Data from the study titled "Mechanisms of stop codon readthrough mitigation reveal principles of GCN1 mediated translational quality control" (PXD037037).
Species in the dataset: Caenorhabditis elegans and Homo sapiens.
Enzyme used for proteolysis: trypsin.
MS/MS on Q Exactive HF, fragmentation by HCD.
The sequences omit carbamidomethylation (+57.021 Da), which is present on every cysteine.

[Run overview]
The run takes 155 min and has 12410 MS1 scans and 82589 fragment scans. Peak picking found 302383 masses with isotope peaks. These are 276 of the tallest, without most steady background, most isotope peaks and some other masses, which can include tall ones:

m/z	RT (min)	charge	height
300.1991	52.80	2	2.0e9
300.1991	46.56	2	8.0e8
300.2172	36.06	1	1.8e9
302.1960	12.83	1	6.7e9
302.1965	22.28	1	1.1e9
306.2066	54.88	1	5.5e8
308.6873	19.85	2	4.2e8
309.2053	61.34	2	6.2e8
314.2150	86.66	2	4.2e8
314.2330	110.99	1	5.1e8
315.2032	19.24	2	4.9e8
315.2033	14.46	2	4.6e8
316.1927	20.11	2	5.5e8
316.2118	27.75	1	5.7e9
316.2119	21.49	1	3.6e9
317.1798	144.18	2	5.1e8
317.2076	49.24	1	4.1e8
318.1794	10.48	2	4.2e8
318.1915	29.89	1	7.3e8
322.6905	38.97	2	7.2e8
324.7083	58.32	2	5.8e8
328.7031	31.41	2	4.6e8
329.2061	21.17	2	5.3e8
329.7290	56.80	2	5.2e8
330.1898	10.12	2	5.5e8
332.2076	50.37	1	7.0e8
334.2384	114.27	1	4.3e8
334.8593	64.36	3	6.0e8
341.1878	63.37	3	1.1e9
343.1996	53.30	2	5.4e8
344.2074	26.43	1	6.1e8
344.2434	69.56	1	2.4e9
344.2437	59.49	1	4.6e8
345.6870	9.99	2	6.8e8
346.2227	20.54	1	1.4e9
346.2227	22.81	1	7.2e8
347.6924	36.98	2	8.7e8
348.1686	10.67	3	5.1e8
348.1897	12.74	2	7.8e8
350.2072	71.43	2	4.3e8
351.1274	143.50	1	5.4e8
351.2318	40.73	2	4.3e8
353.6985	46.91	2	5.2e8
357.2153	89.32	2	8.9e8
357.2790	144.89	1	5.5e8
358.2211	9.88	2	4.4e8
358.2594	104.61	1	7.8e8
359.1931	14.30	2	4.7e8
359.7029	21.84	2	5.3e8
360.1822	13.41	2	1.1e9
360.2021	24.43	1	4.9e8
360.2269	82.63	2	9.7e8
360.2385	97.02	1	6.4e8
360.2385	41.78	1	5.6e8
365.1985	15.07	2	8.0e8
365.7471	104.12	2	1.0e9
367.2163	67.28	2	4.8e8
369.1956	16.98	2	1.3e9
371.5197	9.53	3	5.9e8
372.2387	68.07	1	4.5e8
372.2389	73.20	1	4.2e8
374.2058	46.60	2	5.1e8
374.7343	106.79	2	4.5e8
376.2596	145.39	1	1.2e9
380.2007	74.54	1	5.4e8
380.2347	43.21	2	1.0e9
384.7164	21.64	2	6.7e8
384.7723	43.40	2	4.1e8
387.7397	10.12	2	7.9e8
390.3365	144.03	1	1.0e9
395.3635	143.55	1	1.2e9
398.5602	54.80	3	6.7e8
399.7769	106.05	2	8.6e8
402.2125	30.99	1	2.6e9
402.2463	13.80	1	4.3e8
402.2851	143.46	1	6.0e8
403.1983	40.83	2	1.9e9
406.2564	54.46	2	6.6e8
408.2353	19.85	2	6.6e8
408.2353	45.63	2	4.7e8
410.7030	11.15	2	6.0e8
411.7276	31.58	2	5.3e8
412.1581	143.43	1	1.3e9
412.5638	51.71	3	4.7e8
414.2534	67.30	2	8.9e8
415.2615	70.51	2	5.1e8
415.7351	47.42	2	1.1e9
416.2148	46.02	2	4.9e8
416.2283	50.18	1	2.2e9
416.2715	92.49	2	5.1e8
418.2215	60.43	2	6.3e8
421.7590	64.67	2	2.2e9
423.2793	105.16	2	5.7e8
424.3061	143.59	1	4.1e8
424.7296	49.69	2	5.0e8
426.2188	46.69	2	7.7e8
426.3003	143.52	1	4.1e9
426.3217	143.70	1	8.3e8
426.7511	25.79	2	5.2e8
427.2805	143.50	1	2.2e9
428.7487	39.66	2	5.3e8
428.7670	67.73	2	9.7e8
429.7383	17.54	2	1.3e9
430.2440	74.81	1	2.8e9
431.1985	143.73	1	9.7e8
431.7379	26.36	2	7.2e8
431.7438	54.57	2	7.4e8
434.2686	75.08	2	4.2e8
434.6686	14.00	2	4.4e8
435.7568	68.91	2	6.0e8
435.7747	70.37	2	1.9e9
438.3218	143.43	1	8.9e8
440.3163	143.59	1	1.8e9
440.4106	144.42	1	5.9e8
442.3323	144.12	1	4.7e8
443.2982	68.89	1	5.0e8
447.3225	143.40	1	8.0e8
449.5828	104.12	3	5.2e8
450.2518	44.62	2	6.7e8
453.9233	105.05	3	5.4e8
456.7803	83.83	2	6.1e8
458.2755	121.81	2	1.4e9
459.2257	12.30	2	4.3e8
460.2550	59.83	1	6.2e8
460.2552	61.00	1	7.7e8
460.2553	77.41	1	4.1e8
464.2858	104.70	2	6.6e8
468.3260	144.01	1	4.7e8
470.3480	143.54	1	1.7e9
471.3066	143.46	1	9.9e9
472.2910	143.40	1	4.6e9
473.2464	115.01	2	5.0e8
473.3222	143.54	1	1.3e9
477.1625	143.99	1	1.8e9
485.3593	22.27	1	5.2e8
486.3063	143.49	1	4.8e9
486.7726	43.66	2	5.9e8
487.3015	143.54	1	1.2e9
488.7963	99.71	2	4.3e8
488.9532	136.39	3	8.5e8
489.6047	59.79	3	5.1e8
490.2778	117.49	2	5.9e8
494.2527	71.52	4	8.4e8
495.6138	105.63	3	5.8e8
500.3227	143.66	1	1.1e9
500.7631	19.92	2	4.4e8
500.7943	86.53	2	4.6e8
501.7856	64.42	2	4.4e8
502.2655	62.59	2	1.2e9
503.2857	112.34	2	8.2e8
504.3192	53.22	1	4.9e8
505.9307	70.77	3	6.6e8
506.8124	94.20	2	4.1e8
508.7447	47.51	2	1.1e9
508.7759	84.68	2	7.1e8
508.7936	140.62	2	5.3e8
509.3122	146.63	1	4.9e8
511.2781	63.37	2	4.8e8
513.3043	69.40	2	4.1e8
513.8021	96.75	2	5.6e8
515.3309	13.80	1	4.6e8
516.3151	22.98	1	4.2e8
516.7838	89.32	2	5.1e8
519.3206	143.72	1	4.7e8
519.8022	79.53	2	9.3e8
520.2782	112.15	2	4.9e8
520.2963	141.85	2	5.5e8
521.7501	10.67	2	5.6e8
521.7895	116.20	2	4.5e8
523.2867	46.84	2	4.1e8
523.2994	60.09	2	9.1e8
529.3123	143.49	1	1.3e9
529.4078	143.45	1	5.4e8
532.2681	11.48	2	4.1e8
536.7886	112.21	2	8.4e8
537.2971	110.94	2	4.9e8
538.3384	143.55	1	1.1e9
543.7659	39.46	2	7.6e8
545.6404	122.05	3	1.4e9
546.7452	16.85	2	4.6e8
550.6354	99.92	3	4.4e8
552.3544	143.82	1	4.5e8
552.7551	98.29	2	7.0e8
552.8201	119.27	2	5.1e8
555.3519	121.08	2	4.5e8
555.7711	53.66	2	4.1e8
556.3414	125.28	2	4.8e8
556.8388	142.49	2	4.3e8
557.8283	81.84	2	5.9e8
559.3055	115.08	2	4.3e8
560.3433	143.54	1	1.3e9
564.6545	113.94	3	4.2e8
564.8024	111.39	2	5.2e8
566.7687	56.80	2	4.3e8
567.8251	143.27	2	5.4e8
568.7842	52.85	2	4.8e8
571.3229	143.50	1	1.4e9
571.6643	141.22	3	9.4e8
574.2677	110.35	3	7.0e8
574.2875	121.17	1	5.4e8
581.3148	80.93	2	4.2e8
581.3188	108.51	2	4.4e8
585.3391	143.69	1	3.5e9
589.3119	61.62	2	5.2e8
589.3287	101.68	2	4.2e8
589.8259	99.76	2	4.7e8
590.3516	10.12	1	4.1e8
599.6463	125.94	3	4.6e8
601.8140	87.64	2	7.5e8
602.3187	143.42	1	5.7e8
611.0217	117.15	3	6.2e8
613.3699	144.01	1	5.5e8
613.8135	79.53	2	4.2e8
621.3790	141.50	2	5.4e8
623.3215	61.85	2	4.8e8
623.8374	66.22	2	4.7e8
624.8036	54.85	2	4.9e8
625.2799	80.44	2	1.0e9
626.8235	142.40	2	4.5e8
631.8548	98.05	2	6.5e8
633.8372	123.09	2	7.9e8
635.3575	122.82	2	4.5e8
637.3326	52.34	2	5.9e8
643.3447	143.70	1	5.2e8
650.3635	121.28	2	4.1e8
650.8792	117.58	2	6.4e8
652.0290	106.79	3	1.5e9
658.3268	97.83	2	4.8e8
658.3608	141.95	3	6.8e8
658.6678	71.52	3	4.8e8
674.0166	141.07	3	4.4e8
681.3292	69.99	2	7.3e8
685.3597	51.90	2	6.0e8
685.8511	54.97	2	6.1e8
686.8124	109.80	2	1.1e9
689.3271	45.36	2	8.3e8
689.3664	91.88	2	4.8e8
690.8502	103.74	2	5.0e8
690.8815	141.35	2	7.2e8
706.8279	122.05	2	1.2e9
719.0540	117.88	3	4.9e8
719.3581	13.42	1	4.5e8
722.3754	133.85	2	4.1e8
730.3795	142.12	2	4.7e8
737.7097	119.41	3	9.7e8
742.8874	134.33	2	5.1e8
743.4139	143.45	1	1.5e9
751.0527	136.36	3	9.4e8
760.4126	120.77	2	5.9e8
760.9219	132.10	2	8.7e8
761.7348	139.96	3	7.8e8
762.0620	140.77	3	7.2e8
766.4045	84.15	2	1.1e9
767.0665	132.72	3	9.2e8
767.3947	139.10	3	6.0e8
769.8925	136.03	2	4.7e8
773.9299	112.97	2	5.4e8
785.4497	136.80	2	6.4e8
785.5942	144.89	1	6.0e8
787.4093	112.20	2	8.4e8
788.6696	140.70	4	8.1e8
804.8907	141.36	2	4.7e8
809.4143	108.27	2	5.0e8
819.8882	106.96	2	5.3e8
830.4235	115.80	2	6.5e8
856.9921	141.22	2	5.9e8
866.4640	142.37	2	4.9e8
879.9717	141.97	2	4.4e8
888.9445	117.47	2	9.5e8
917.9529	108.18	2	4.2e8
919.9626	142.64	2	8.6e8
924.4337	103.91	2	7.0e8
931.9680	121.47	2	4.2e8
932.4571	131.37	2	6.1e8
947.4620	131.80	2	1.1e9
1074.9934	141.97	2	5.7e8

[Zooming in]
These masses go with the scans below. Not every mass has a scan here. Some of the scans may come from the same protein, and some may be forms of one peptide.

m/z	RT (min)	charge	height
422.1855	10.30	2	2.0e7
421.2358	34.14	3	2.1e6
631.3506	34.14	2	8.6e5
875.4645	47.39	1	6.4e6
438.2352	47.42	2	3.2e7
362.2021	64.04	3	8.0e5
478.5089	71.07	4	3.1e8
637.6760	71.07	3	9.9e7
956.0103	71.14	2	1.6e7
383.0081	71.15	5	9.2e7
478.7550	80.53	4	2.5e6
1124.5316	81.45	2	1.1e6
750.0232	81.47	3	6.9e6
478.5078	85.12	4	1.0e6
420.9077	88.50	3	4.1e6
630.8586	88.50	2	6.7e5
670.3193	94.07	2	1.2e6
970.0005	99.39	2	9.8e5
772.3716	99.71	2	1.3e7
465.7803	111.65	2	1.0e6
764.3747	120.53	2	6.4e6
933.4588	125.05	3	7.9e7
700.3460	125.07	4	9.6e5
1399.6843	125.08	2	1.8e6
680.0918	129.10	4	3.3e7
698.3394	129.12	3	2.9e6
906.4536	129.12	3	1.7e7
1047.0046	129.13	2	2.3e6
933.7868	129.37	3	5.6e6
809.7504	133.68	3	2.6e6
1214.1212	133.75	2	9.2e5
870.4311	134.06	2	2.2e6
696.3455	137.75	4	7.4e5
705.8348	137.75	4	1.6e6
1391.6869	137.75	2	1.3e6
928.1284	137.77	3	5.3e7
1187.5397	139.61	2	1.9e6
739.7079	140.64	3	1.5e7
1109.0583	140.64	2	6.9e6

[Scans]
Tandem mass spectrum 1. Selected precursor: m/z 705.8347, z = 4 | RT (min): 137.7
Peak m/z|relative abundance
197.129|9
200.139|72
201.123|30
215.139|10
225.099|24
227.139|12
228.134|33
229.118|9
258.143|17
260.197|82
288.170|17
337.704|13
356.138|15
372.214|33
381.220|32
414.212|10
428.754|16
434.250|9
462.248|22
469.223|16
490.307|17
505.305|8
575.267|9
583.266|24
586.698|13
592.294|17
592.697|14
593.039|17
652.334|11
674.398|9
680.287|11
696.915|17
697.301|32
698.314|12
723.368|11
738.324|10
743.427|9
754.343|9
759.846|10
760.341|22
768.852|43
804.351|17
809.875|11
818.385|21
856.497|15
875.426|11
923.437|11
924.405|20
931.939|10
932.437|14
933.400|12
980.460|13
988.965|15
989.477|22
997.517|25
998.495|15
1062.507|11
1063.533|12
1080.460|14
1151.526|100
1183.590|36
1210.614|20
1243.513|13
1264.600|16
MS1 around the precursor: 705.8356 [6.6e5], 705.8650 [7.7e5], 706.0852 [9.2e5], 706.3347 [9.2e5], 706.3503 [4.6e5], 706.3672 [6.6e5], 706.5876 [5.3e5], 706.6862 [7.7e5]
Marked peaks:
768.852,y_13(2+)
818.385,y_14(2+) +V
931.939,y_16(2+) +NI
988.965,y_17(2+) +N
1062.507,y_18(2+) +F
225.099,b_2 +HS
356.138,b_3 +M
469.223,b_4 +L
583.266,b_5 +N
697.301,b_6 +N
258.143,y_2-17
759.846,y_13-18(2+)
760.341,y_13-17(2+)
809.875,y_14-17(2+)
923.437,y_16-17(2+)
980.460,y_17-17(2+)
680.287,b_6-17
932.437,y_16(2+) isotope
Shortlist:
1) HSMLNNFNNIVPQQLNEVENTAQK with a calcium ion in place of two protons (+37.947 Da); the site is not settled	40%
From: Stress-induced protein 1 (sip-1, Q20363), if the peptide is right

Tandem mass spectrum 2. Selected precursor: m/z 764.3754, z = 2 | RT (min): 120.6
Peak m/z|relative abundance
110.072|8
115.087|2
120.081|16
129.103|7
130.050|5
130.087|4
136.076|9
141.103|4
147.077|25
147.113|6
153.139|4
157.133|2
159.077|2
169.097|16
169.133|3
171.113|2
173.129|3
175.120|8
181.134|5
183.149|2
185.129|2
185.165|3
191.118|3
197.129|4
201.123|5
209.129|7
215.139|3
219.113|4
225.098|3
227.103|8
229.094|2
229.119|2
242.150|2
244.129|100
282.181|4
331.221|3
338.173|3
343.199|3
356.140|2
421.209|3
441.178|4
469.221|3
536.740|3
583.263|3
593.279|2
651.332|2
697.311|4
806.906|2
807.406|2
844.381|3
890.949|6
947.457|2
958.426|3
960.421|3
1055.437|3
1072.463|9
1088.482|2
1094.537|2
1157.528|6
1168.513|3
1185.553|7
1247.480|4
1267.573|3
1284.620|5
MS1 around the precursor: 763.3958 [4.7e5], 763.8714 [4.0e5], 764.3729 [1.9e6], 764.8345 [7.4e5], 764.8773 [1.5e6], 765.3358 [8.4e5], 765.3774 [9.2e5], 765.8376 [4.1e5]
Marked peaks:
147.077,y_1 +Q
244.129,y_2 +P
343.199,y_3 +V
225.098,b_2 +HS
356.140,b_3 +M
469.221,b_4 +L
583.263,b_5 +N
697.311,b_6 +N
844.381,b_7 +F
958.426,b_8 +N
1072.463,b_9 +N
536.740,b_9(2+)
1185.553,b_10 +I
593.279,b_10(2+)
1284.620,b_11 +V
130.050,y_1-17
227.103,y_2-17
1055.437,b_9-17
1168.513,b_10-17
169.133,internal VP-28
197.129,internal VP
229.094,internal NN
110.072,Imm-H
120.081,Imm-F
Shortlist:
1) HSMLNNFNNIVPQ	99%
From: Stress-induced protein 1 (sip-1, Q20363)

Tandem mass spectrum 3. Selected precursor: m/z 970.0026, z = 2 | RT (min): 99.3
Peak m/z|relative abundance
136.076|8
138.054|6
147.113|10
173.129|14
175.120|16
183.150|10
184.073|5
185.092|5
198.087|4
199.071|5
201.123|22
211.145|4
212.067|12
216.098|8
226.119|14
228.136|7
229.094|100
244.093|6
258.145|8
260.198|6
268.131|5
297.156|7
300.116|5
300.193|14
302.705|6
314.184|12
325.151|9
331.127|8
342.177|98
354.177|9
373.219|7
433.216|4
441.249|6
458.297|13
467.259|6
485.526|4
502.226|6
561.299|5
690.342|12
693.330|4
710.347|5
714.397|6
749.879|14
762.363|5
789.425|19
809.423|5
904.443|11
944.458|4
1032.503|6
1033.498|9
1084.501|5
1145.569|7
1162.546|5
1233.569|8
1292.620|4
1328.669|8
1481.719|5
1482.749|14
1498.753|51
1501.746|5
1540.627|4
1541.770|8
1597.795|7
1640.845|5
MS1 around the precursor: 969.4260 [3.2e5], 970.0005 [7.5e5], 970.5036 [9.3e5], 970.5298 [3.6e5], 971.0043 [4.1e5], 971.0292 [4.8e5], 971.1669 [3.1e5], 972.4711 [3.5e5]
Marked peaks:
147.113,y_1 +K
561.299,y_5
690.342,y_6 +E
1032.503,y_9 +NEV
1498.753,y_13
749.879,y_13(2+)
229.094,b_2 +NN
342.177,b_3 +I
441.249,b_4 +V
258.145,y_2-17
1481.719,y_13-17
212.067,b_2-17
325.151,b_3-17
314.184,a_3
198.087,internal NT-18
216.098,internal NT
226.119,internal PQ
228.136,internal NI
244.093,internal NE
354.177,internal PQQ
467.259,internal PQQL
710.347,internal PQQLNE
Shortlist:
1) NNIVPQQLNEVENTAQK	99%
From: Stress-induced protein 1 (sip-1, Q20363)

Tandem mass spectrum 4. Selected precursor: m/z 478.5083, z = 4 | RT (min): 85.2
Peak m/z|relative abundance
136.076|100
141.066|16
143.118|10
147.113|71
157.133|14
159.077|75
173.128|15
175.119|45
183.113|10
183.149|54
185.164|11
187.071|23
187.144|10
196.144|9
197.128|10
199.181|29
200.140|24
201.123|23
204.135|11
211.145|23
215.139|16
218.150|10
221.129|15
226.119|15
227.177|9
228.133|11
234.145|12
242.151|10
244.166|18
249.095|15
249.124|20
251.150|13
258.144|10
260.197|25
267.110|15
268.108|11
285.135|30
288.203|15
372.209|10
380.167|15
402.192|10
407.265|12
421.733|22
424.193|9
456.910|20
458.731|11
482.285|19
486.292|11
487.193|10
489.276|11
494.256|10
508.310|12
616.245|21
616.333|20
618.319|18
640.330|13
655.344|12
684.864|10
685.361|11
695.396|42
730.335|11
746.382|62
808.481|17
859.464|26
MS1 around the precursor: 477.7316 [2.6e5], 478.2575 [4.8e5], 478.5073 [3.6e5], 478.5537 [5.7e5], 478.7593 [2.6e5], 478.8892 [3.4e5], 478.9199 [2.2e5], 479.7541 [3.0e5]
Marked peaks:
175.119,y_1 +R
288.203,y_2 +L
482.285,y_4 +GH
695.396,y_6 +NV
808.481,y_7 +L
616.333,y_11(2+)
684.864,y_12(2+) +H
456.910,y_12(3+)
187.071,b_2 +DA
159.077,a_2
424.193,internal HASQ
685.361,y_12(2+) isotope
Shortlist:
1) DALIEHASQHLNVGHLR as its M+1 isotope	99%
From: Midasin (CELE_F55F10.1, L8E6W9)

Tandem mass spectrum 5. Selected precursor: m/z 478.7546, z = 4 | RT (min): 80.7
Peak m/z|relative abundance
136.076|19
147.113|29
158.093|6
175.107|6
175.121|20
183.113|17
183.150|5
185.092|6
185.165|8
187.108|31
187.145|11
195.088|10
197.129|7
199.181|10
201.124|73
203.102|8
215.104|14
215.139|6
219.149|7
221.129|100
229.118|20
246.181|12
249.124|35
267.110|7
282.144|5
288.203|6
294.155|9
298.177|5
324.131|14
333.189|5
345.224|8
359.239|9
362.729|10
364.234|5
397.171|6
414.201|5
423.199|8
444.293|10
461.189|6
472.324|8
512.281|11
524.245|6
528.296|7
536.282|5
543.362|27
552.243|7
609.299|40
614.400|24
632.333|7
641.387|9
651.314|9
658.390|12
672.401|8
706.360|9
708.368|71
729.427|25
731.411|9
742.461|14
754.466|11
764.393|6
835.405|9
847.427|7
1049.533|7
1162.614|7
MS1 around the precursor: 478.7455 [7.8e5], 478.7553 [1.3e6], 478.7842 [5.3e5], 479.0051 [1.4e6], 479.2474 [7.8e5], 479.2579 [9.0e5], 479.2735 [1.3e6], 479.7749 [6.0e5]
Marked peaks:
147.113,y_1 +K
246.181,y_2 +V
512.281,y_4 +HE
706.360,y_6 +GH
835.405,y_7 +E
1049.533,y_9 +TI
1162.614,y_10 +L
215.104,b_2 +VN[+0.9840]
651.314,b_6
632.333,b_12(2+)
187.108,a_2
Shortlist:
1) VN[+0.9840]LEGHVLTIEGHHEVK	98%
From: Stress-induced protein 1 (sip-1, Q20363)

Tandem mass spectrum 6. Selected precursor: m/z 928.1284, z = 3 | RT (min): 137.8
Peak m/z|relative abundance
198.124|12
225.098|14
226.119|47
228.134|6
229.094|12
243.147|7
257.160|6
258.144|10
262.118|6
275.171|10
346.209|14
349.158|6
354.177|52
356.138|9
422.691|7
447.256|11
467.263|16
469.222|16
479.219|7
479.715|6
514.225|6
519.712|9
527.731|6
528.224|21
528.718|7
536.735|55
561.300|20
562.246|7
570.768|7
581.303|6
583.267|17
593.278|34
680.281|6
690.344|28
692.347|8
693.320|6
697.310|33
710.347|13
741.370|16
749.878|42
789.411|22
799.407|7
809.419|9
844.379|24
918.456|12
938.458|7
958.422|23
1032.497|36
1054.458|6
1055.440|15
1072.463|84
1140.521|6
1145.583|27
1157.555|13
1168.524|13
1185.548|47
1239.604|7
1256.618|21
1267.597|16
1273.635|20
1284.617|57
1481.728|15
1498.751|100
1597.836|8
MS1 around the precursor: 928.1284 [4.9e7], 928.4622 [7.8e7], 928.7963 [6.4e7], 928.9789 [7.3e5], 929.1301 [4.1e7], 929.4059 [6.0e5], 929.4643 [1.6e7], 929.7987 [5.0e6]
Relative to scan 3, this peptide measures about 843.37 Da heavier. Shared peaks include scan 3's y_5, y_6, y_9, y_13 and y_13(2+). Shifted by that mass: that scan's b_2 to 1072.463 (b_9 here), b_3 to 1185.548 (b_10 here), b_4 to 1284.617 (b_11 here).
Marked peaks:
275.171,y_2 +QK
346.209,y_3 +A
447.256,y_4 +T
561.300,y_5 +N
690.344,y_6 +E
789.411,y_7 +V
918.456,y_8 +E
1032.497,y_9 +N
1145.583,y_10 +L
1273.635,y_11 +Q
1498.751,y_13 +PQ
749.878,y_13(2+)
799.407,y_14(2+) +V
225.098,b_2 +HS
356.138,b_3 +M
469.222,b_4 +L
583.267,b_5 +N
697.310,b_6 +N
349.158,b_6(2+)
844.379,b_7 +F
422.691,b_7(2+)
958.422,b_8 +N
479.715,b_8(2+)
1072.463,b_9 +N
536.735,b_9(2+)
1185.548,b_10 +I
593.278,b_10(2+)
1284.617,b_11 +V
257.160,y_2-18
258.144,y_2-17
1256.618,y_11-17
692.347,y_12-18(2+)
1481.728,y_13-17
741.370,y_13-17(2+)
680.281,b_6-17
1054.458,b_9-18
1055.440,b_9-17
527.731,b_9-18(2+)
528.224,b_9-17(2+)
1168.524,b_10-17
1267.597,b_11-17
1157.555,a_10
198.124,internal PQ-28
226.119,internal PQ
228.134,internal LN
229.094,internal NN
262.118,internal NF
354.177,internal PQQ
467.263,internal PQQL
581.303,internal PQQLN
710.347,internal PQQLNE
Shortlist:
1) HSMLNNFNNIVPQQLNEVENTAQK	99%
From: Stress-induced protein 1 (sip-1, Q20363)

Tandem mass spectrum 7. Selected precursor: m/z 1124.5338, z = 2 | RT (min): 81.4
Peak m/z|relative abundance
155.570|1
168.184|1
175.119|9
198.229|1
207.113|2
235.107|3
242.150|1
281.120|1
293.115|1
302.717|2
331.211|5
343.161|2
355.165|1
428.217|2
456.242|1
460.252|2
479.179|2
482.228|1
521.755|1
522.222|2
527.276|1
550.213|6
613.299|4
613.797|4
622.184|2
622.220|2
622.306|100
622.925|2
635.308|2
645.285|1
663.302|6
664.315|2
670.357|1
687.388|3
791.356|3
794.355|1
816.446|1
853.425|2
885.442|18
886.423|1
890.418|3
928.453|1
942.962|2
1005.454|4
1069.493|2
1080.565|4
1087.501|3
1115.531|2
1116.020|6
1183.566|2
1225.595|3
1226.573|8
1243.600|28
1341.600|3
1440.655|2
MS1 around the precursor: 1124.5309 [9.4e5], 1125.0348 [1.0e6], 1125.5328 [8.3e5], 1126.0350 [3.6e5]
Marked peaks:
175.119,y_1 +R
331.211,y_3 +GV
460.252,y_4 +E
687.388,y_6 +AR
816.446,y_7 +E
1243.600,y_11
622.306,y_11(2+)
885.442,y_16(2+)
942.962,y_17(2+) +D
235.107,b_2 +AY
479.179,b_4 +ED
550.213,b_5 +A
663.302,b_6 +L
791.356,b_7 +Q
890.418,b_8 +V
1005.454,b_9 +D
670.357,y_6-17
928.453,y_8-17
1225.595,y_11-18
1226.573,y_11-17
613.299,y_11-18(2+)
613.797,y_11-17(2+)
1341.600,y_12-17
1440.655,y_13-17
645.285,b_6-18
207.113,a_2
522.222,a_5
635.308,a_6
1115.531,precursor-18(2+)
1116.020,precursor-17(2+)
242.150,internal LQ
293.115,internal YE
343.161,internal QVD
428.217,internal DALQ
Shortlist:
1) AYEDALQVDPSNEEAREGVR	99%
From: Stress-induced-phosphoprotein 1 (sti-1, O16259)

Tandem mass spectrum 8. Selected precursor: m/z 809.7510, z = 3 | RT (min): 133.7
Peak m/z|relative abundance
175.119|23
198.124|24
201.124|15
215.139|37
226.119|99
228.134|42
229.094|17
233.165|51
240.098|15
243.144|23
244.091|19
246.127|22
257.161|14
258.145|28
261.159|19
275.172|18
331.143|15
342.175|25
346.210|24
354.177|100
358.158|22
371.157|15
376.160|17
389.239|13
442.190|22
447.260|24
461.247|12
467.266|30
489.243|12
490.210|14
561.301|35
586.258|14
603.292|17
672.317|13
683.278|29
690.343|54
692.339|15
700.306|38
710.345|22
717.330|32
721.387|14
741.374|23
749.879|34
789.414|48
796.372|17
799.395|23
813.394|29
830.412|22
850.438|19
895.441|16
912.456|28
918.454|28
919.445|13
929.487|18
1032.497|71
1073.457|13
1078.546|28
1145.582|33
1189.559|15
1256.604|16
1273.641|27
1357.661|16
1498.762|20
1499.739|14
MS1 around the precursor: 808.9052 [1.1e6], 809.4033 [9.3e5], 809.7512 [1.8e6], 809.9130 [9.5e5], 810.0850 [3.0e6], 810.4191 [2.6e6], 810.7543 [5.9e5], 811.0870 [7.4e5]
Against scan 6, the neutral mass is about 355.13 Da lighter. Shared peaks include scan 6's y_6, y_7, y_8, y_9, y_10, y_11, y_13 and y_13(2+). Moved by the same mass: scan 6's b_5 to 228.134 (b_2 here), b_6 to 342.175 (b_3 here), b_7 to 489.243 (b_4 here), b_8 to 603.292 (b_5 here), b_9 to 717.330 (b_6 here).
Marked peaks:
275.172,y_2 +QK
346.210,y_3 +A
447.260,y_4 +T
561.301,y_5 +N
690.343,y_6 +E
789.414,y_7 +V
918.454,y_8 +E
1032.497,y_9 +N
1145.582,y_10 +L
1273.641,y_11 +Q
1498.762,y_13 +PQ
749.879,y_13(2+)
228.134,b_2 +LN
342.175,b_3 +N
489.243,b_4 +F
603.292,b_5 +N
717.330,b_6 +N
830.412,b_7 +I
929.487,b_8 +V
257.161,y_2-18
258.145,y_2-17
1256.604,y_11-17
692.339,y_12-18(2+)
741.374,y_13-17(2+)
586.258,b_5-17
700.306,b_6-17
813.394,b_7-17
912.456,b_8-17
198.124,internal PQ-28
226.119,internal PQ
229.094,internal NN
354.177,internal PQQ
376.160,internal NNF
467.266,internal PQQL
710.345,internal PQQLNE
Shortlist:
1) LNNFNNIVPQQLNEVENTAQK	99%
From: Stress-induced protein 1 (sip-1, Q20363)

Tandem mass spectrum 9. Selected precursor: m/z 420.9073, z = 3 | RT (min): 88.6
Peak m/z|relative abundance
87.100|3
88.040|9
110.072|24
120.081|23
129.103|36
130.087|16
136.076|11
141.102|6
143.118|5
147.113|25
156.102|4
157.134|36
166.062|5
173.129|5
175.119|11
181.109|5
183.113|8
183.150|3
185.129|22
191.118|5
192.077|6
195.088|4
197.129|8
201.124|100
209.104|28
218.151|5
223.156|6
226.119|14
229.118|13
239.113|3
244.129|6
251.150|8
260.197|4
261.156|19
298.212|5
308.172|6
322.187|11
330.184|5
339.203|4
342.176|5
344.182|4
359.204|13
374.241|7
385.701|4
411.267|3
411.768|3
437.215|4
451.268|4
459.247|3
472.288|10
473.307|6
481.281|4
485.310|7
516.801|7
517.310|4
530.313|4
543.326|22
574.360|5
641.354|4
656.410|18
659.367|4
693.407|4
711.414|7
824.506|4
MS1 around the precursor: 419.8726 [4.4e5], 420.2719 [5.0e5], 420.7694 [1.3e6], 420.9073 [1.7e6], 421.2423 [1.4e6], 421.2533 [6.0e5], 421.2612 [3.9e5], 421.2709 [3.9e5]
Marked peaks:
147.113,y_1 +K
261.156,y_2 +N
374.241,y_3 +I
473.307,y_4 +V
574.360,y_5 +T
711.414,y_6 +H
824.506,y_7 +I
481.281,y_8(2+) +H
516.801,y_9(2+) +A
229.118,b_2 +DL
437.215,b_4 +AH
344.182,b_6(2+) +IH
129.103,y_1-18
130.087,y_1-17
244.129,y_2-17
693.407,y_6-18
385.701,b_7-18(2+)
88.040,a_1
201.124,a_2
322.187,internal LAH
451.268,internal IHTV
459.247,internal AHIH
110.072,Imm-H
Shortlist:
1) DLAHIHTVINK	99%
From: Stress-induced protein 1 (sip-1, Q20363)

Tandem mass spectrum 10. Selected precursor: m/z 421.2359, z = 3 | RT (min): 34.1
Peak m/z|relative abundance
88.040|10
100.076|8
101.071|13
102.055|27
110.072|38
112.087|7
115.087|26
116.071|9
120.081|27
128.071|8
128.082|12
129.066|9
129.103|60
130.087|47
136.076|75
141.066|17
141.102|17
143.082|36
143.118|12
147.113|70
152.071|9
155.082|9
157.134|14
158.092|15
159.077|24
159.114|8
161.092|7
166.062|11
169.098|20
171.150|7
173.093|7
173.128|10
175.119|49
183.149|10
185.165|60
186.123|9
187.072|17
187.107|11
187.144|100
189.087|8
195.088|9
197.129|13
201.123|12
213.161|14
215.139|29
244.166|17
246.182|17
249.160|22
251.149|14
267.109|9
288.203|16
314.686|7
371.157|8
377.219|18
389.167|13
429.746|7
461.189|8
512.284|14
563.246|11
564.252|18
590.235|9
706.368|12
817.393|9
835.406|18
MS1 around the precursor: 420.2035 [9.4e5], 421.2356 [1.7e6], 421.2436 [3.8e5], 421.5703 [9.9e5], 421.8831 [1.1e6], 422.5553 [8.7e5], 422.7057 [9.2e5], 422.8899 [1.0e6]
Against scan 5, this peptide measures about 650.30 Da lighter. Recurring here: scan 5's y_1, y_2, y_4, y_6 and y_7.
Marked peaks:
147.113,y_1 +K
246.182,y_2 +V
512.284,y_4 +HE
706.368,y_6 +GH
835.406,y_7 +E
213.161,b_2 +VL
129.103,y_1-18
130.087,y_1-17
817.393,y_7-18
185.165,a_2
461.189,internal EGHH
102.055,Imm-E
110.072,Imm-H
Shortlist:
1) VLTIEGHHEVK	99%
From: Stress-induced protein 1 (sip-1, Q20363)

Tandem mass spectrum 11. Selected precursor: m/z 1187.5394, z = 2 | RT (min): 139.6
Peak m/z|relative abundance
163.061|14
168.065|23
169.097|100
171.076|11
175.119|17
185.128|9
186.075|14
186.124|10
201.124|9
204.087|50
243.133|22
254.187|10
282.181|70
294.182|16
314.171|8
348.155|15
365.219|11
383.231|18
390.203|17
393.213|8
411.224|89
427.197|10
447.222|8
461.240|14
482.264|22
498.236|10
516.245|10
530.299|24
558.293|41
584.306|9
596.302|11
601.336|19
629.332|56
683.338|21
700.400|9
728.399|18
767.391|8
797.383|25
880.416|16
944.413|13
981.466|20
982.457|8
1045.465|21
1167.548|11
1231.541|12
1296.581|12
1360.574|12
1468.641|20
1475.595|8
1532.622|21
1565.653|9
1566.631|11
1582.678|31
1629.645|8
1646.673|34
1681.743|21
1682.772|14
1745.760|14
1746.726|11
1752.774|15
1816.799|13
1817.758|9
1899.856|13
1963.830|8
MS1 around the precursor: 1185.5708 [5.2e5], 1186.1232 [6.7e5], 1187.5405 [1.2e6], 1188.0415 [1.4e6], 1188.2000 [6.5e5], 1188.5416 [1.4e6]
Marked peaks:
294.182,y_2 +FK
482.264,y_4 +ST
596.302,y_5 +N
683.338,y_6 +S
797.383,y_7 +N
944.413,y_8 +M[+15.9949]
1045.465,y_9 +T
1231.541,y_10 +W
1360.574,y_11 +E
1475.595,y_12 +D
1532.622,y_13 +G
1646.673,y_14 +N
1745.760,y_15 +V
1816.799,y_16 +A
1963.830,y_17 +F
169.097,b_2 +PA
282.181,b_3 +L
411.224,b_4 +E
558.293,b_5 +F
629.332,b_6 +A
728.399,b_7 +V
880.416,y_8-64
981.466,y_9-64
1167.548,y_10-64
1296.581,y_11-64
1468.641,y_13-64
1582.678,y_14-64
1629.645,y_14-17
1681.743,y_15-64
1752.774,y_16-64
1899.856,y_17-64
393.213,b_4-18
254.187,a_3
383.231,a_4
530.299,a_5
601.336,a_6
700.400,a_7
185.128,internal AL
243.133,internal LE
314.171,internal ALE
348.155,internal EFA
390.203,internal LEF
447.222,internal EFAV
461.240,internal ALEF
Shortlist:
1) PALEFAVNGDEWTM[+15.9949]NSNSTFK	99%
From: Fatty acid-binding protein homolog 9 (lbp-9, Q965W1)

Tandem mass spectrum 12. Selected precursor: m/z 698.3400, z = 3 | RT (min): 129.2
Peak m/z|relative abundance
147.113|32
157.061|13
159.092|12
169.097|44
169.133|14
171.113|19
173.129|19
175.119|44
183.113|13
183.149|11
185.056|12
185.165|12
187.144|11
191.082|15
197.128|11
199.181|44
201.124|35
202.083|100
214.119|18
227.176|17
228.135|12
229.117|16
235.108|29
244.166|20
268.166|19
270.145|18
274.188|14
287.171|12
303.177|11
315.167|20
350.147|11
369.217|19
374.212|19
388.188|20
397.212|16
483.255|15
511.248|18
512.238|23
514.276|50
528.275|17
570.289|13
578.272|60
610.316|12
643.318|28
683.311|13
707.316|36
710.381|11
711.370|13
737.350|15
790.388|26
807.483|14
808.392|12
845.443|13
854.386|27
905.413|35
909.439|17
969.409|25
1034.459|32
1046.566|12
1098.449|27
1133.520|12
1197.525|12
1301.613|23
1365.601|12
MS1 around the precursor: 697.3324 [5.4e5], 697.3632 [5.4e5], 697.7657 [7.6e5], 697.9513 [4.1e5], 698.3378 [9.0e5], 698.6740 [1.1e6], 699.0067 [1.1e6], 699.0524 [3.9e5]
Marked peaks:
175.119,y_1 +R
303.177,y_2 +Q
374.212,y_3 +A
578.272,y_5 +GM[+15.9949]
707.316,y_6 +E
854.386,y_7 +F
969.409,y_8 +D
1098.449,y_9 +E
1197.525,y_10 +V
1365.601,y_12 +PA
683.311,y_12(2+)
202.083,b_2 +SN
315.167,b_3 +I
528.275,b_6 +GGV
514.276,y_5-64
643.318,y_6-64
790.388,y_7-64
905.413,y_8-64
1034.459,y_9-64
1133.520,y_10-64
1301.613,y_12-64
185.056,b_2-17
511.248,b_6-17
610.316,b_7-17
710.381,b_8-18
711.370,b_8-17
287.171,a_3
214.119,internal GGV
228.135,internal IGG
268.166,internal PAV
270.145,internal TPA
369.217,internal VTPA
512.238,internal PAVED
Shortlist:
1) SNIGGVVTPAVEDFEGM[+15.9949]AQR	99%
From: Charged multivesicular body protein 3 (vps-24, Q9GYK4)

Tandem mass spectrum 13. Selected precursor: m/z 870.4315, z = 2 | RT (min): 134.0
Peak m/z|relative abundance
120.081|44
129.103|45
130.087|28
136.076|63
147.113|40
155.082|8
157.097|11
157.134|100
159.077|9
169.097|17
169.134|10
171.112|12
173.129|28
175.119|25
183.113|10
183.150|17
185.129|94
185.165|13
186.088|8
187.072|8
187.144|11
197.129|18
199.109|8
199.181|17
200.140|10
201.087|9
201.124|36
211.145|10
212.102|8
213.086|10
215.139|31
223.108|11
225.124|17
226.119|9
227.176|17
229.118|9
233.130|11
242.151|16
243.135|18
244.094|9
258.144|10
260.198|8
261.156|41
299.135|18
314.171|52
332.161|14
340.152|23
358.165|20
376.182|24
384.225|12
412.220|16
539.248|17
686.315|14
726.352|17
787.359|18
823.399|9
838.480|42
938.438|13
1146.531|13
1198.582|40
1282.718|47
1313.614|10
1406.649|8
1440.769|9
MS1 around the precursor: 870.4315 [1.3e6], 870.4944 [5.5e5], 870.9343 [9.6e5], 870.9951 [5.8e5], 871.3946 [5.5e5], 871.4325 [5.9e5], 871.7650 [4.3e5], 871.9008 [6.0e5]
Marked peaks:
147.113,y_1 +K
261.156,y_2 +N
376.182,y_3 +N[+0.9840]
539.248,y_4 +Y
686.315,y_5 +F
787.359,y_6 +T
1198.582,y_10
1313.614,y_11 +D
185.129,b_2 +AI
314.171,b_3 +E
129.103,y_1-18
130.087,y_1-17
157.134,a_2
187.144,internal IT-28
197.129,internal IT-18
201.124,internal LD-28
213.086,internal DP
215.139,internal IT
225.124,internal IE-18
229.118,internal LD
243.135,internal IE
299.135,internal PSN
412.220,internal PSNI
120.081,Imm-F
136.076,Imm-Y
Shortlist:
1) AIELDPSNITFYN[+0.9840]NK	95%
From: Stress-induced-phosphoprotein 1 (sti-1, O16259)

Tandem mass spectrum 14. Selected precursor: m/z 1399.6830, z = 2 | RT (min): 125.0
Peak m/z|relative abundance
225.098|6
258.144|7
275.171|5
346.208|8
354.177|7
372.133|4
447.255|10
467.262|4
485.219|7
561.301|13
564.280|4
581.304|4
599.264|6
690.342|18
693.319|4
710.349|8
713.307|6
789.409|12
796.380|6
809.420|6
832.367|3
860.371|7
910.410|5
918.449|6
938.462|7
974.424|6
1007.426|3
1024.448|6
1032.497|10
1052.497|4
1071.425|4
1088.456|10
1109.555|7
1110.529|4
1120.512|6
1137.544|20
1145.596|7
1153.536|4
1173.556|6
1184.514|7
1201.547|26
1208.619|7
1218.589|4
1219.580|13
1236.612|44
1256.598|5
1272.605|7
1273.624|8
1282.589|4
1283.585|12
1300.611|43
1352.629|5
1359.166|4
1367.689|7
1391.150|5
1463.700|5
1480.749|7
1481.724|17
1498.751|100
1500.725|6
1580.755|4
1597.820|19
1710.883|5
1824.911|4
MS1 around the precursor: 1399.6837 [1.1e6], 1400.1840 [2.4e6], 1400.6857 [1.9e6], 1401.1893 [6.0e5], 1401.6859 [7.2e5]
Compared with scan 6, this peptide measures about 15.99 Da heavier. Shared peaks include scan 6's y_5, y_6, y_7, y_8, y_9, y_10, y_11 and y_13. Shifted by that mass: that scan's b_3 to 372.133, b_4 to 485.219, b_5 to 599.264, b_6 to 713.307, b_7 to 860.371.
Marked peaks:
275.171,y_2 +QK
346.208,y_3 +A
447.255,y_4 +T
561.301,y_5 +N
690.342,y_6 +E
789.409,y_7 +V
918.449,y_8 +E
1032.497,y_9 +N
1145.596,y_10 +L
1273.624,y_11 +Q
1498.751,y_13 +PQ
1597.820,y_14 +V
1710.883,y_15 +I
225.098,b_2 +HS
372.133,b_3 +M[+15.9949]
485.219,b_4 +L
599.264,b_5 +N
713.307,b_6 +N
860.371,b_7 +F
974.424,b_8 +N
1088.456,b_9 +N
1201.547,b_10 +I
1300.611,b_11 +V
258.144,y_2-17
1256.598,y_11-17
1480.749,y_13-18
1481.724,y_13-17
1071.425,b_9-17
1137.544,b_10-64
1184.514,b_10-17
1236.612,b_11-64
1282.589,b_11-18
1283.585,b_11-17
1110.529,b_19-18(2+)
1218.589,b_21-17(2+)
1173.556,a_10
1367.689,precursor-64(2+)
1391.150,precursor-17(2+)
354.177,internal PQQ
467.262,internal PQQL
581.304,internal PQQLN
710.349,internal PQQLNE
Shortlist:
1) HSM[+15.9949]LNNFNNIVPQQLNEVENTAQK	99%
From: Stress-induced protein 1 (sip-1, Q20363)

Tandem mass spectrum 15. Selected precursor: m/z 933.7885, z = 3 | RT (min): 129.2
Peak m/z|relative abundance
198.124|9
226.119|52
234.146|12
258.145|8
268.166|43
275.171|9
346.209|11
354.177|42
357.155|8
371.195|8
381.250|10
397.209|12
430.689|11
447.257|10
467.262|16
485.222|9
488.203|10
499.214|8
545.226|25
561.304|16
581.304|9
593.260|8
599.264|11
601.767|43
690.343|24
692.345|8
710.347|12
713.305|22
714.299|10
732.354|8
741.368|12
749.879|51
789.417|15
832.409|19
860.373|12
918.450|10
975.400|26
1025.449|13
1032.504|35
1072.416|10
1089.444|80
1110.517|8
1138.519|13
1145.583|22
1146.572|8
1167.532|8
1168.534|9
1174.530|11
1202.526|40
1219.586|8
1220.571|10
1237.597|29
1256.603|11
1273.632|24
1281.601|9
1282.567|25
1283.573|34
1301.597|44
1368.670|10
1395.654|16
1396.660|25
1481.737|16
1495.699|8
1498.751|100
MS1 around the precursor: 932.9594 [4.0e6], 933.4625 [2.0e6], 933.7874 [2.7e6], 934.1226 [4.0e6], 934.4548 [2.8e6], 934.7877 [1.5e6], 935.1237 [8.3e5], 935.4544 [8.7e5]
Against scan 14, this peptide measures about 0.99 Da heavier. The peaks in common include scan 14's y_5, y_6, y_7, y_8, y_9, y_10, y_11 and y_13. Moved by the same mass: that scan's b_8 to 975.400, b_9 to 1089.444, b_10 to 1202.526, b_11 to 1301.597.
Marked peaks:
275.171,y_2 +QK
346.209,y_3 +A
447.257,y_4 +T
561.304,y_5 +N
690.343,y_6 +E
789.417,y_7 +V
918.450,y_8 +E
1032.504,y_9 +N
1145.583,y_10 +L
1273.632,y_11 +Q
1498.751,y_13 +PQ
749.879,y_13(2+)
485.222,b_4
599.264,b_5 +N
713.305,b_6 +N
357.155,b_6(2+)
860.373,b_7 +F
430.689,b_7(2+)
975.400,b_8 +N[+0.9840]
488.203,b_8(2+)
1089.444,b_9 +N
545.226,b_9(2+)
1202.526,b_10 +I
601.767,b_10(2+)
1301.597,b_11 +V
258.145,y_2-17
1256.603,y_11-17
692.345,y_12-18(2+)
1481.737,y_13-17
741.368,y_13-17(2+)
1025.449,b_9-64
1072.416,b_9-17
593.260,b_10-17(2+)
1237.597,b_11-64
1168.534,b_20-17(2+)
1174.530,a_10
198.124,internal PQ-28
226.119,internal PQ
354.177,internal PQQ
467.262,internal PQQL
581.304,internal PQQLN
710.347,internal PQQLNE
Shortlist:
1) HSM[+15.9949]LNNFN[+0.9840]NIVPQQLNEVENTAQK	95%
From: Stress-induced protein 1 (sip-1, Q20363)

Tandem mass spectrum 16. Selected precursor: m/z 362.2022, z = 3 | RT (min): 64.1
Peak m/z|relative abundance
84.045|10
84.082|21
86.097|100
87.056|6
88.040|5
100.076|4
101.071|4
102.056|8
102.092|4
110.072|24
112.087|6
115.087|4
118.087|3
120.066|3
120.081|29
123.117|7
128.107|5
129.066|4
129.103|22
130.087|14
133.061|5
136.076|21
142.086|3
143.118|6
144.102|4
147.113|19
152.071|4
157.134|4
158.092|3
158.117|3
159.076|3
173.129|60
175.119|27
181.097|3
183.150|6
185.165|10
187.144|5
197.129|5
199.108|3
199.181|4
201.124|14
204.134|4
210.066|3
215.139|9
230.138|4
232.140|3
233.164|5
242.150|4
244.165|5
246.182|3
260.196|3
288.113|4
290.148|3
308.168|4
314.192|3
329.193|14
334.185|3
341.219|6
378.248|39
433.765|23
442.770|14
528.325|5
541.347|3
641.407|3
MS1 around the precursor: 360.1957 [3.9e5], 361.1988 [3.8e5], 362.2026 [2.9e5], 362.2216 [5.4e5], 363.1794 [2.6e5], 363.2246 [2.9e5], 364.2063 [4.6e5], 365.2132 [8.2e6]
Marked peaks:
175.119,y_1 +R
232.140,y_2 +G
329.193,y_3 +P
541.347,y_5 +VI
159.076,b_2 +TG
158.092,y_1-17
86.097,Imm-L/I
110.072,Imm-H
112.087,Imm-R-17
120.081,Imm-F
Shortlist:
1) TGTHFVIPGR	98%
From: Mitochondrial transcription termination factor family protein (mter-4, Q7YTL5)

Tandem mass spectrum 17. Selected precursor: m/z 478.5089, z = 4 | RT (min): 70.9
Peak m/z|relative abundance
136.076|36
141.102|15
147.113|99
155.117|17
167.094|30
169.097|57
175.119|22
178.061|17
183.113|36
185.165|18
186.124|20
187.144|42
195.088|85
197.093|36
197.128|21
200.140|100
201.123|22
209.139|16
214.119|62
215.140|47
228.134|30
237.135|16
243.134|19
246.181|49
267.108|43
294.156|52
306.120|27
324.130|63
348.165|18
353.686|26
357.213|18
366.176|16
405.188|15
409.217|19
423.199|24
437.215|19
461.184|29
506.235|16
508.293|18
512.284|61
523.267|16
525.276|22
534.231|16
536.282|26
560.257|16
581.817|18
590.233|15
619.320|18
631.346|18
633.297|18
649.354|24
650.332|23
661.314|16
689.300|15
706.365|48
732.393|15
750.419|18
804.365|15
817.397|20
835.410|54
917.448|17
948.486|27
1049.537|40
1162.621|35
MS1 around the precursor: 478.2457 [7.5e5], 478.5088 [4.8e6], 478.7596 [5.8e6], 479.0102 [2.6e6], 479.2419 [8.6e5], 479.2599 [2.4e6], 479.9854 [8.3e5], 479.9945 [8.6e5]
Compared with scan 5, this peptide measures about 0.98 Da lighter. The peaks in common include that scan's y_1, y_2, y_4, y_6, y_7, y_9 and y_10. Moved by the same mass: that scan's b_2 to 214.119, b_6 to 650.332.
Marked peaks:
147.113,y_1 +K
246.181,y_2 +V
512.284,y_4 +HE
706.365,y_6 +GH
353.686,y_6(2+)
835.410,y_7 +E
948.486,y_8 +I
1049.537,y_9 +T
525.276,y_9(2+)
1162.621,y_10 +L
581.817,y_10(2+)
631.346,y_11(2+) +V
214.119,b_2 +VN
650.332,b_6
357.213,y_3-18
817.397,y_7-18
197.093,b_2-17
633.297,b_6-17
186.124,a_2
294.156,internal GHV
306.120,internal EGH-18
324.130,internal EGH
348.165,internal HEV-18
366.176,internal HEV
423.199,internal EGHV
437.215,internal LEGH
Shortlist:
1) VNLEGHVLTIEGHHEVK	99%
From: Stress-induced protein 1 (sip-1, Q20363)

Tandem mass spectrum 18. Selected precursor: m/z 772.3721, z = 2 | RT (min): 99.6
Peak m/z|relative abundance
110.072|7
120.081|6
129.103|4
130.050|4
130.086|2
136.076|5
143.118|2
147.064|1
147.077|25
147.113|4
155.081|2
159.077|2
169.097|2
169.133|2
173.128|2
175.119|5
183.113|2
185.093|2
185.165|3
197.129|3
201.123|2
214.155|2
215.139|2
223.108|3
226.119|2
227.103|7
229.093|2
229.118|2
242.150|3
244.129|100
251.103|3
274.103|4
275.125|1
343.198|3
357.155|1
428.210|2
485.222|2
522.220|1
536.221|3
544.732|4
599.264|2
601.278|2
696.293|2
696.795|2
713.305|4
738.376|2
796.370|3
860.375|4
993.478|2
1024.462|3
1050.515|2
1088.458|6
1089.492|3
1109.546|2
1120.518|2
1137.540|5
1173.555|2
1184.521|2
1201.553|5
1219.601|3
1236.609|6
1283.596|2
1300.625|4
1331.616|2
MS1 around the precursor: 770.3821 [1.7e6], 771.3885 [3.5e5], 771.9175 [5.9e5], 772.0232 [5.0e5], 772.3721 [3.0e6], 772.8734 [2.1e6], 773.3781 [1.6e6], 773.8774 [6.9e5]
Against scan 2, this peptide measures about 15.99 Da heavier. Shared peaks include scan 2's y_1, y_2 and y_3. Moved by the same mass: scan 2's b_4 to 485.222, b_5 to 599.264, b_6 to 713.305, b_7 to 860.375, b_9 to 1088.458.
Marked peaks:
147.077,y_1 +Q
244.129,y_2 +P
343.198,y_3 +V
485.222,b_4
599.264,b_5 +N
713.305,b_6 +N
357.155,b_6(2+)
860.375,b_7 +F
1088.458,b_9 +NN
544.732,b_9(2+)
1201.553,b_10 +I
601.278,b_10(2+)
1300.625,b_11 +V
130.050,y_1-17
226.119,y_2-18
227.103,y_2-17
796.370,b_7-64
1024.462,b_9-64
536.221,b_9-17(2+)
1137.540,b_10-64
1184.521,b_10-17
1236.609,b_11-64
1283.596,b_11-17
1173.555,a_10
169.133,internal VP-28
197.129,internal VP
229.093,internal NN
110.072,Imm-H
120.081,Imm-F
Shortlist:
1) HSM[+15.9949]LNNFNNIVPQ	95%
From: Stress-induced protein 1 (sip-1, Q20363)

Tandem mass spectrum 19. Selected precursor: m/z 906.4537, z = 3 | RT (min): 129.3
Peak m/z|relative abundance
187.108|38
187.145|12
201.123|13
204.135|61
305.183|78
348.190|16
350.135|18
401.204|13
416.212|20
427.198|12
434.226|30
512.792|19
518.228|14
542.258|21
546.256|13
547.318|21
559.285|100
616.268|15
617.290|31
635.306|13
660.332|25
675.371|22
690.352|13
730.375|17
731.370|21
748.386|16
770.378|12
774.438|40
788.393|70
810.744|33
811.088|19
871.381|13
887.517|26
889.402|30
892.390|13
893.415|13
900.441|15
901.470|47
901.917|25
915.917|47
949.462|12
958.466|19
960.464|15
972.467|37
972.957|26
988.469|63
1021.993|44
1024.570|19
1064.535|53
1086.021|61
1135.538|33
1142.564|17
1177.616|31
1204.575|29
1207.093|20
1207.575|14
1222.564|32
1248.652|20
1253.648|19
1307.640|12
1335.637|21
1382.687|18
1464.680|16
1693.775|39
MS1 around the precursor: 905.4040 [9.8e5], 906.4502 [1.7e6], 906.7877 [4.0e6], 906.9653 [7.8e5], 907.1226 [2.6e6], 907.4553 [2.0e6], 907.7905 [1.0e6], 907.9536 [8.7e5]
Marked peaks:
204.135,y_2 +GK
305.183,y_3 +T
434.226,y_4 +E
547.318,y_5 +I
675.371,y_6 +Q
774.438,y_7 +V
887.517,y_8 +L
1024.570,y_9 +H
512.792,y_9(2+)
1253.648,y_11 +ND
1382.687,y_12 +E
748.386,y_13(2+) +I
810.744,y_22(3+)
616.268,b_6
889.402,b_9 +VSS
988.469,b_10 +V
1135.538,b_11 +F
1222.564,b_12 +S
1335.637,b_13 +I
1464.680,b_14 +E
1693.775,b_16 +ND
915.917,b_17(2+) +H
972.467,b_18(2+) +L
1021.993,b_19(2+) +V
1086.021,b_20(2+) +Q
1142.564,b_21(2+) +I
1207.093,b_22(2+) +E
187.108,y_2-17
416.212,y_4-18
871.381,b_9-18
1204.575,b_12-18
900.441,precursor-18(3+)
201.123,internal SI
348.190,internal FSI
401.204,internal IETG
Shortlist:
1) TADGRDVSSVFSIENDHLVQIETGK	99%
From: Fatty acid-binding protein homolog 9 (lbp-9, Q965W1)

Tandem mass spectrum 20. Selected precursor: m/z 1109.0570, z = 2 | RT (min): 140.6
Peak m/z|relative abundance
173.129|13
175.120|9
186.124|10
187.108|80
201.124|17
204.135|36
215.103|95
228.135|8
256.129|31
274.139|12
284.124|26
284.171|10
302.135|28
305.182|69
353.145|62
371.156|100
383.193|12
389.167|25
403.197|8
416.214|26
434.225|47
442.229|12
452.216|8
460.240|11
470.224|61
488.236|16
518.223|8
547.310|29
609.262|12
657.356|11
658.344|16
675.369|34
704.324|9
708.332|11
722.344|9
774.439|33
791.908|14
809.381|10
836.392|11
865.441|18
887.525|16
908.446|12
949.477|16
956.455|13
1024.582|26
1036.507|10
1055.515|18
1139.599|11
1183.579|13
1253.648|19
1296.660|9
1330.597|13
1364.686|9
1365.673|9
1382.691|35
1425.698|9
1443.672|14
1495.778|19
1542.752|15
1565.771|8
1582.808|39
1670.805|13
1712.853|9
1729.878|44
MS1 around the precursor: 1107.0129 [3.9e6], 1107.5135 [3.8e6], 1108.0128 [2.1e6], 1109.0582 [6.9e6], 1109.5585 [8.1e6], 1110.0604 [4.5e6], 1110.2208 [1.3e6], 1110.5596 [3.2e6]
Compared with scan 19, the neutral mass is about 500.24 Da lighter. The peaks in common include that scan's y_4, y_5, y_6, y_7, y_8, y_9, y_11 and y_12. Moved by the same mass: scan 19's b_9 to 389.167 (b_4 here), b_10 to 488.236 (b_5 here).
Marked peaks:
204.135,y_2 +GK
305.182,y_3 +T
434.225,y_4 +E
547.310,y_5 +I
675.369,y_6 +Q
774.439,y_7 +V
887.525,y_8 +L
1024.582,y_9 +H
1139.599,y_10 +D
1253.648,y_11 +N
1382.691,y_12 +E
1495.778,y_13 +I
1582.808,y_14 +S
791.908,y_14(2+)
1729.878,y_15 +F
865.441,y_15(2+)
215.103,b_2 +DV
302.135,b_3 +S
389.167,b_4 +S
488.236,b_5 +V
1330.597,b_12
1443.672,b_13 +L
1542.752,b_14 +V
1670.805,b_15 +Q
186.124,y_2-18
416.214,y_4-18
657.356,y_6-18
658.344,y_6-17
1364.686,y_12-18
1365.673,y_12-17
1565.771,y_14-17
1712.853,y_15-17
284.124,b_3-18
371.156,b_4-18
470.224,b_5-18
704.324,b_7-18
187.108,a_2
274.139,a_3
460.240,a_5
173.129,internal SI-28
201.124,internal SI
228.135,internal VQ
Shortlist:
1) DVSSVFSIENDHLVQIETGK	99%
From: Fatty acid-binding protein homolog 9 (lbp-9, Q965W1)

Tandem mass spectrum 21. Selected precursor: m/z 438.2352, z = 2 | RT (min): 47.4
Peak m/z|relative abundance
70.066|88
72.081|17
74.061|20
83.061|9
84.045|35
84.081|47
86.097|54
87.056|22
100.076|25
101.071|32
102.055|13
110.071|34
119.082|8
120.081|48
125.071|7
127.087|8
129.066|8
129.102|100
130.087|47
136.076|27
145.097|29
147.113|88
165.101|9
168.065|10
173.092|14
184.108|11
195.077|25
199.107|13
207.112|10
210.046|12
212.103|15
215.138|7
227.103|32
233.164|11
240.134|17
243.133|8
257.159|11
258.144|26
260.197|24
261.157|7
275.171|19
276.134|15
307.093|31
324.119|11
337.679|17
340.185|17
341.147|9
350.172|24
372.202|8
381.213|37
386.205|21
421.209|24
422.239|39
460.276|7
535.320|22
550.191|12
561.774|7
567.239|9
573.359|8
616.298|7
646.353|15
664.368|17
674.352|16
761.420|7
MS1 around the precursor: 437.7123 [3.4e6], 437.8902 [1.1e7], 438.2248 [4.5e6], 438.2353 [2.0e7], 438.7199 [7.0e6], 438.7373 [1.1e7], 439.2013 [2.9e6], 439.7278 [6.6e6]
Marked peaks:
147.113,y_1 +K
275.171,y_2 +Q
422.239,y_3 +F
535.320,y_4 +I
664.368,y_5 +E
761.420,y_6 +P
381.213,y_6(2+)
212.103,b_2 +NP
341.147,b_3 +E
129.102,y_1-18
130.087,y_1-17
257.159,y_2-18
258.144,y_2-17
646.353,y_5-18
195.077,b_2-17
324.119,b_3-17
87.056,a_1
184.108,a_2
199.107,internal PE-28
215.138,internal EI-28
227.103,internal PE
233.164,internal IF-28
243.133,internal EI
261.157,internal IF
276.134,internal FQ
340.185,internal PEI
70.066,Imm-P
84.045,Imm-E-18
84.081,Imm-K-17
86.097,Imm-L/I
101.071,Imm-Q
102.055,Imm-E
120.081,Imm-F
Shortlist:
1) NPEIFQK	99%
From: Stress-induced-phosphoprotein 1 (sti-1, O16259)

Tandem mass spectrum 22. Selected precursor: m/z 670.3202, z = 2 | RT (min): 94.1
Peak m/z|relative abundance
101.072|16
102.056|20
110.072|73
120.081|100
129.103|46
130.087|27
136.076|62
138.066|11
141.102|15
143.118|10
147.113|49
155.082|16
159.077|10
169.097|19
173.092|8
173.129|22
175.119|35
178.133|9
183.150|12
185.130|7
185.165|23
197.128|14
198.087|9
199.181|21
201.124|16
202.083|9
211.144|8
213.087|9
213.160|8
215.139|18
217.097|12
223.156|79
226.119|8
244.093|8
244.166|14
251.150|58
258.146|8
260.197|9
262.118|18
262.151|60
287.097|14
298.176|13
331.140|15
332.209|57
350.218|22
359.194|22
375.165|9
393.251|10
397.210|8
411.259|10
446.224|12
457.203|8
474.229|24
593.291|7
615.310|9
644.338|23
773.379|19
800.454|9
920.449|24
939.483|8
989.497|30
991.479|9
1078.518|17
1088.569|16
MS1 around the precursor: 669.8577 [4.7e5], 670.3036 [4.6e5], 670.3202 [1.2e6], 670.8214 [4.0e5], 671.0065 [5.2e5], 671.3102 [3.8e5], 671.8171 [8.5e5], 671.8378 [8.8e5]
Marked peaks:
175.119,y_1 +R
262.151,y_2 +S
474.229,y_4 +PD
644.338,y_6 +GI
773.379,y_7 +E
920.449,y_8 +F
991.479,y_9 +A
1078.518,y_10 +S
262.118,b_2 +FN
457.203,y_4-17
331.140,b_3-18
397.210,internal EGIP
102.056,Imm-E
120.081,Imm-F
Shortlist:
1) FNSAFEGIPDSR	99%
From: GCF C-terminal domain-containing protein (mog-7, G5ECH1)

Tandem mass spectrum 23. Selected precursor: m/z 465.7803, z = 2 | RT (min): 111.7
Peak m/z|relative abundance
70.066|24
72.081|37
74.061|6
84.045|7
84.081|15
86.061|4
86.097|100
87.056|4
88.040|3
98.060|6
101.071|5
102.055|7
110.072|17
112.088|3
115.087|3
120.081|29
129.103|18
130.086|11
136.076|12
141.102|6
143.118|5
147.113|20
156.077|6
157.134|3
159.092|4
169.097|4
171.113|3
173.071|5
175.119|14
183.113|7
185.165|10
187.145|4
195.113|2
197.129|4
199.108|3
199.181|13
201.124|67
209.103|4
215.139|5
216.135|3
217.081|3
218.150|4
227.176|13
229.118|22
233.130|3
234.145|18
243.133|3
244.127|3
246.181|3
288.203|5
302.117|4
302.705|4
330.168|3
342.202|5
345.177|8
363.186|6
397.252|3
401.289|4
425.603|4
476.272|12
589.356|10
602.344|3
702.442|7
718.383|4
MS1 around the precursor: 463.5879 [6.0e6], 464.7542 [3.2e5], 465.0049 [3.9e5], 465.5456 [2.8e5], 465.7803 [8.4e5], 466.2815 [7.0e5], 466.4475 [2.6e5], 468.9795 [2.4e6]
Marked peaks:
147.113,y_1 +K
234.145,y_2 +S
363.186,y_3 +E
476.272,y_4 +L
589.356,y_5 +I
702.442,y_6 +L
229.118,b_2 +DL
342.202,b_3 +L
129.103,y_1-18
130.086,y_1-17
216.135,y_2-18
345.177,y_3-18
88.040,a_1
201.124,a_2
199.181,internal LL-28
215.139,internal LE-28
217.081,internal ES
227.176,internal LL
243.133,internal LE
330.168,internal LES
84.045,Imm-E-18
84.081,Imm-K-17
86.097,Imm-L/I
102.055,Imm-E
Shortlist:
1) DLLILESK	99%
From: Receptor L-domain domain-containing protein (irld-14, Q22057)

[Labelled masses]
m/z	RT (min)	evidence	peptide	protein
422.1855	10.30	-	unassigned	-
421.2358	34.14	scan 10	VLTIEGHHEVK	sip-1
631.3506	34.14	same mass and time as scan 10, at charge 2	VLTIEGHHEVK	sip-1
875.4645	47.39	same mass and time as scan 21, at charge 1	NPEIFQK	sti-1
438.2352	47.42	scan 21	NPEIFQK	sti-1
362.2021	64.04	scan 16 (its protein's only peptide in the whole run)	TGTHFVIPGR	mter-4 (rests on one peptide)
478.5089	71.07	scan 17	VNLEGHVLTIEGHHEVK	sip-1
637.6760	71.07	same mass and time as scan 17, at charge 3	VNLEGHVLTIEGHHEVK	sip-1
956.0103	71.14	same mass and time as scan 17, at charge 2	VNLEGHVLTIEGHHEVK	sip-1
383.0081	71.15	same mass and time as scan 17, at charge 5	VNLEGHVLTIEGHHEVK	sip-1
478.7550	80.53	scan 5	VN[+0.9840]LEGHVLTIEGHHEVK	sip-1
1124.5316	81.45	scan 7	AYEDALQVDPSNEEAREGVR	sti-1
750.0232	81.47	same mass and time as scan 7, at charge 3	AYEDALQVDPSNEEAREGVR	sti-1
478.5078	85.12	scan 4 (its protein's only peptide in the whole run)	DALIEHASQHLNVGHLR as its M+1 isotope	Midasin (L8E6W9) (rests on one peptide)
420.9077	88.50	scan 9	DLAHIHTVINK	sip-1
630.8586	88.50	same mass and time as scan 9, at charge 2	DLAHIHTVINK	sip-1
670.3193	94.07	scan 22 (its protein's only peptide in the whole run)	FNSAFEGIPDSR	mog-7 (rests on one peptide)
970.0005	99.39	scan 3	NNIVPQQLNEVENTAQK	sip-1
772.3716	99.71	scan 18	HSM[+15.9949]LNNFNNIVPQ	sip-1
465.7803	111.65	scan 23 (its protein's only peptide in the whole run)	DLLILESK	irld-14 (rests on one peptide)
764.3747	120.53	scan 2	HSMLNNFNNIVPQ	sip-1
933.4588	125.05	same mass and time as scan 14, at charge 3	HSM[+15.9949]LNNFNNIVPQQLNEVENTAQK	sip-1
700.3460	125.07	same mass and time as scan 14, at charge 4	HSM[+15.9949]LNNFNNIVPQQLNEVENTAQK	sip-1
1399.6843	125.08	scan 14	HSM[+15.9949]LNNFNNIVPQQLNEVENTAQK	sip-1
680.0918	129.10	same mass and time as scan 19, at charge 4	TADGRDVSSVFSIENDHLVQIETGK	lbp-9
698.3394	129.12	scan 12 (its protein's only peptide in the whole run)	SNIGGVVTPAVEDFEGM[+15.9949]AQR	vps-24 (rests on one peptide)
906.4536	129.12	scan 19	TADGRDVSSVFSIENDHLVQIETGK	lbp-9
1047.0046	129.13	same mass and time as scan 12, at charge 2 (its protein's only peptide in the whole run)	SNIGGVVTPAVEDFEGM[+15.9949]AQR	vps-24 (rests on one peptide)
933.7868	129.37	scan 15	HSM[+15.9949]LNNFN[+0.9840]NIVPQQLNEVENTAQK	sip-1
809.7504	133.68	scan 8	LNNFNNIVPQQLNEVENTAQK	sip-1
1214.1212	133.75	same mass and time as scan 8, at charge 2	LNNFNNIVPQQLNEVENTAQK	sip-1
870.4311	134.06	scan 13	AIELDPSNITFYN[+0.9840]NK	sti-1
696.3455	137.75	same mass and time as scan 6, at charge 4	HSMLNNFNNIVPQQLNEVENTAQK	sip-1
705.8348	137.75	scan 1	HSMLNNFNNIVPQQLNEVENTAQK with a calcium ion in place of two protons (+37.947 Da); the site is not settled (only a guess)	sip-1, if the peptide is right
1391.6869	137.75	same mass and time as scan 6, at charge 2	HSMLNNFNNIVPQQLNEVENTAQK	sip-1
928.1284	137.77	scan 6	HSMLNNFNNIVPQQLNEVENTAQK	sip-1
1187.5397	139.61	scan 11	PALEFAVNGDEWTM[+15.9949]NSNSTFK	lbp-9
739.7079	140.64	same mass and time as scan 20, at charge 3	DVSSVFSIENDHLVQIETGK	lbp-9
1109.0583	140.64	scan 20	DVSSVFSIENDHLVQIETGK	lbp-9

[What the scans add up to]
- Scans 2, 3, 5, 6, 8, 9, 10, 14, 15, 17 and 18: 7 peptides of Stress-induced protein 1 (sip-1, Q20363). These scans cover residues 29-52, 69-85 and 106-116 of its 159 residues. Scan 1 may belong here too.
- Scans 7, 13 and 21: 3 peptides of Stress-induced-phosphoprotein 1 (sti-1, O16259). These scans cover residues 31-45, 230-249 and 301-307 of its 320 residues.
- Scans 11, 19 and 20: 3 peptides of Fatty acid-binding protein homolog 9 (lbp-9, Q965W1). These scans cover residues 56-76 and 92-116 of its 152 residues.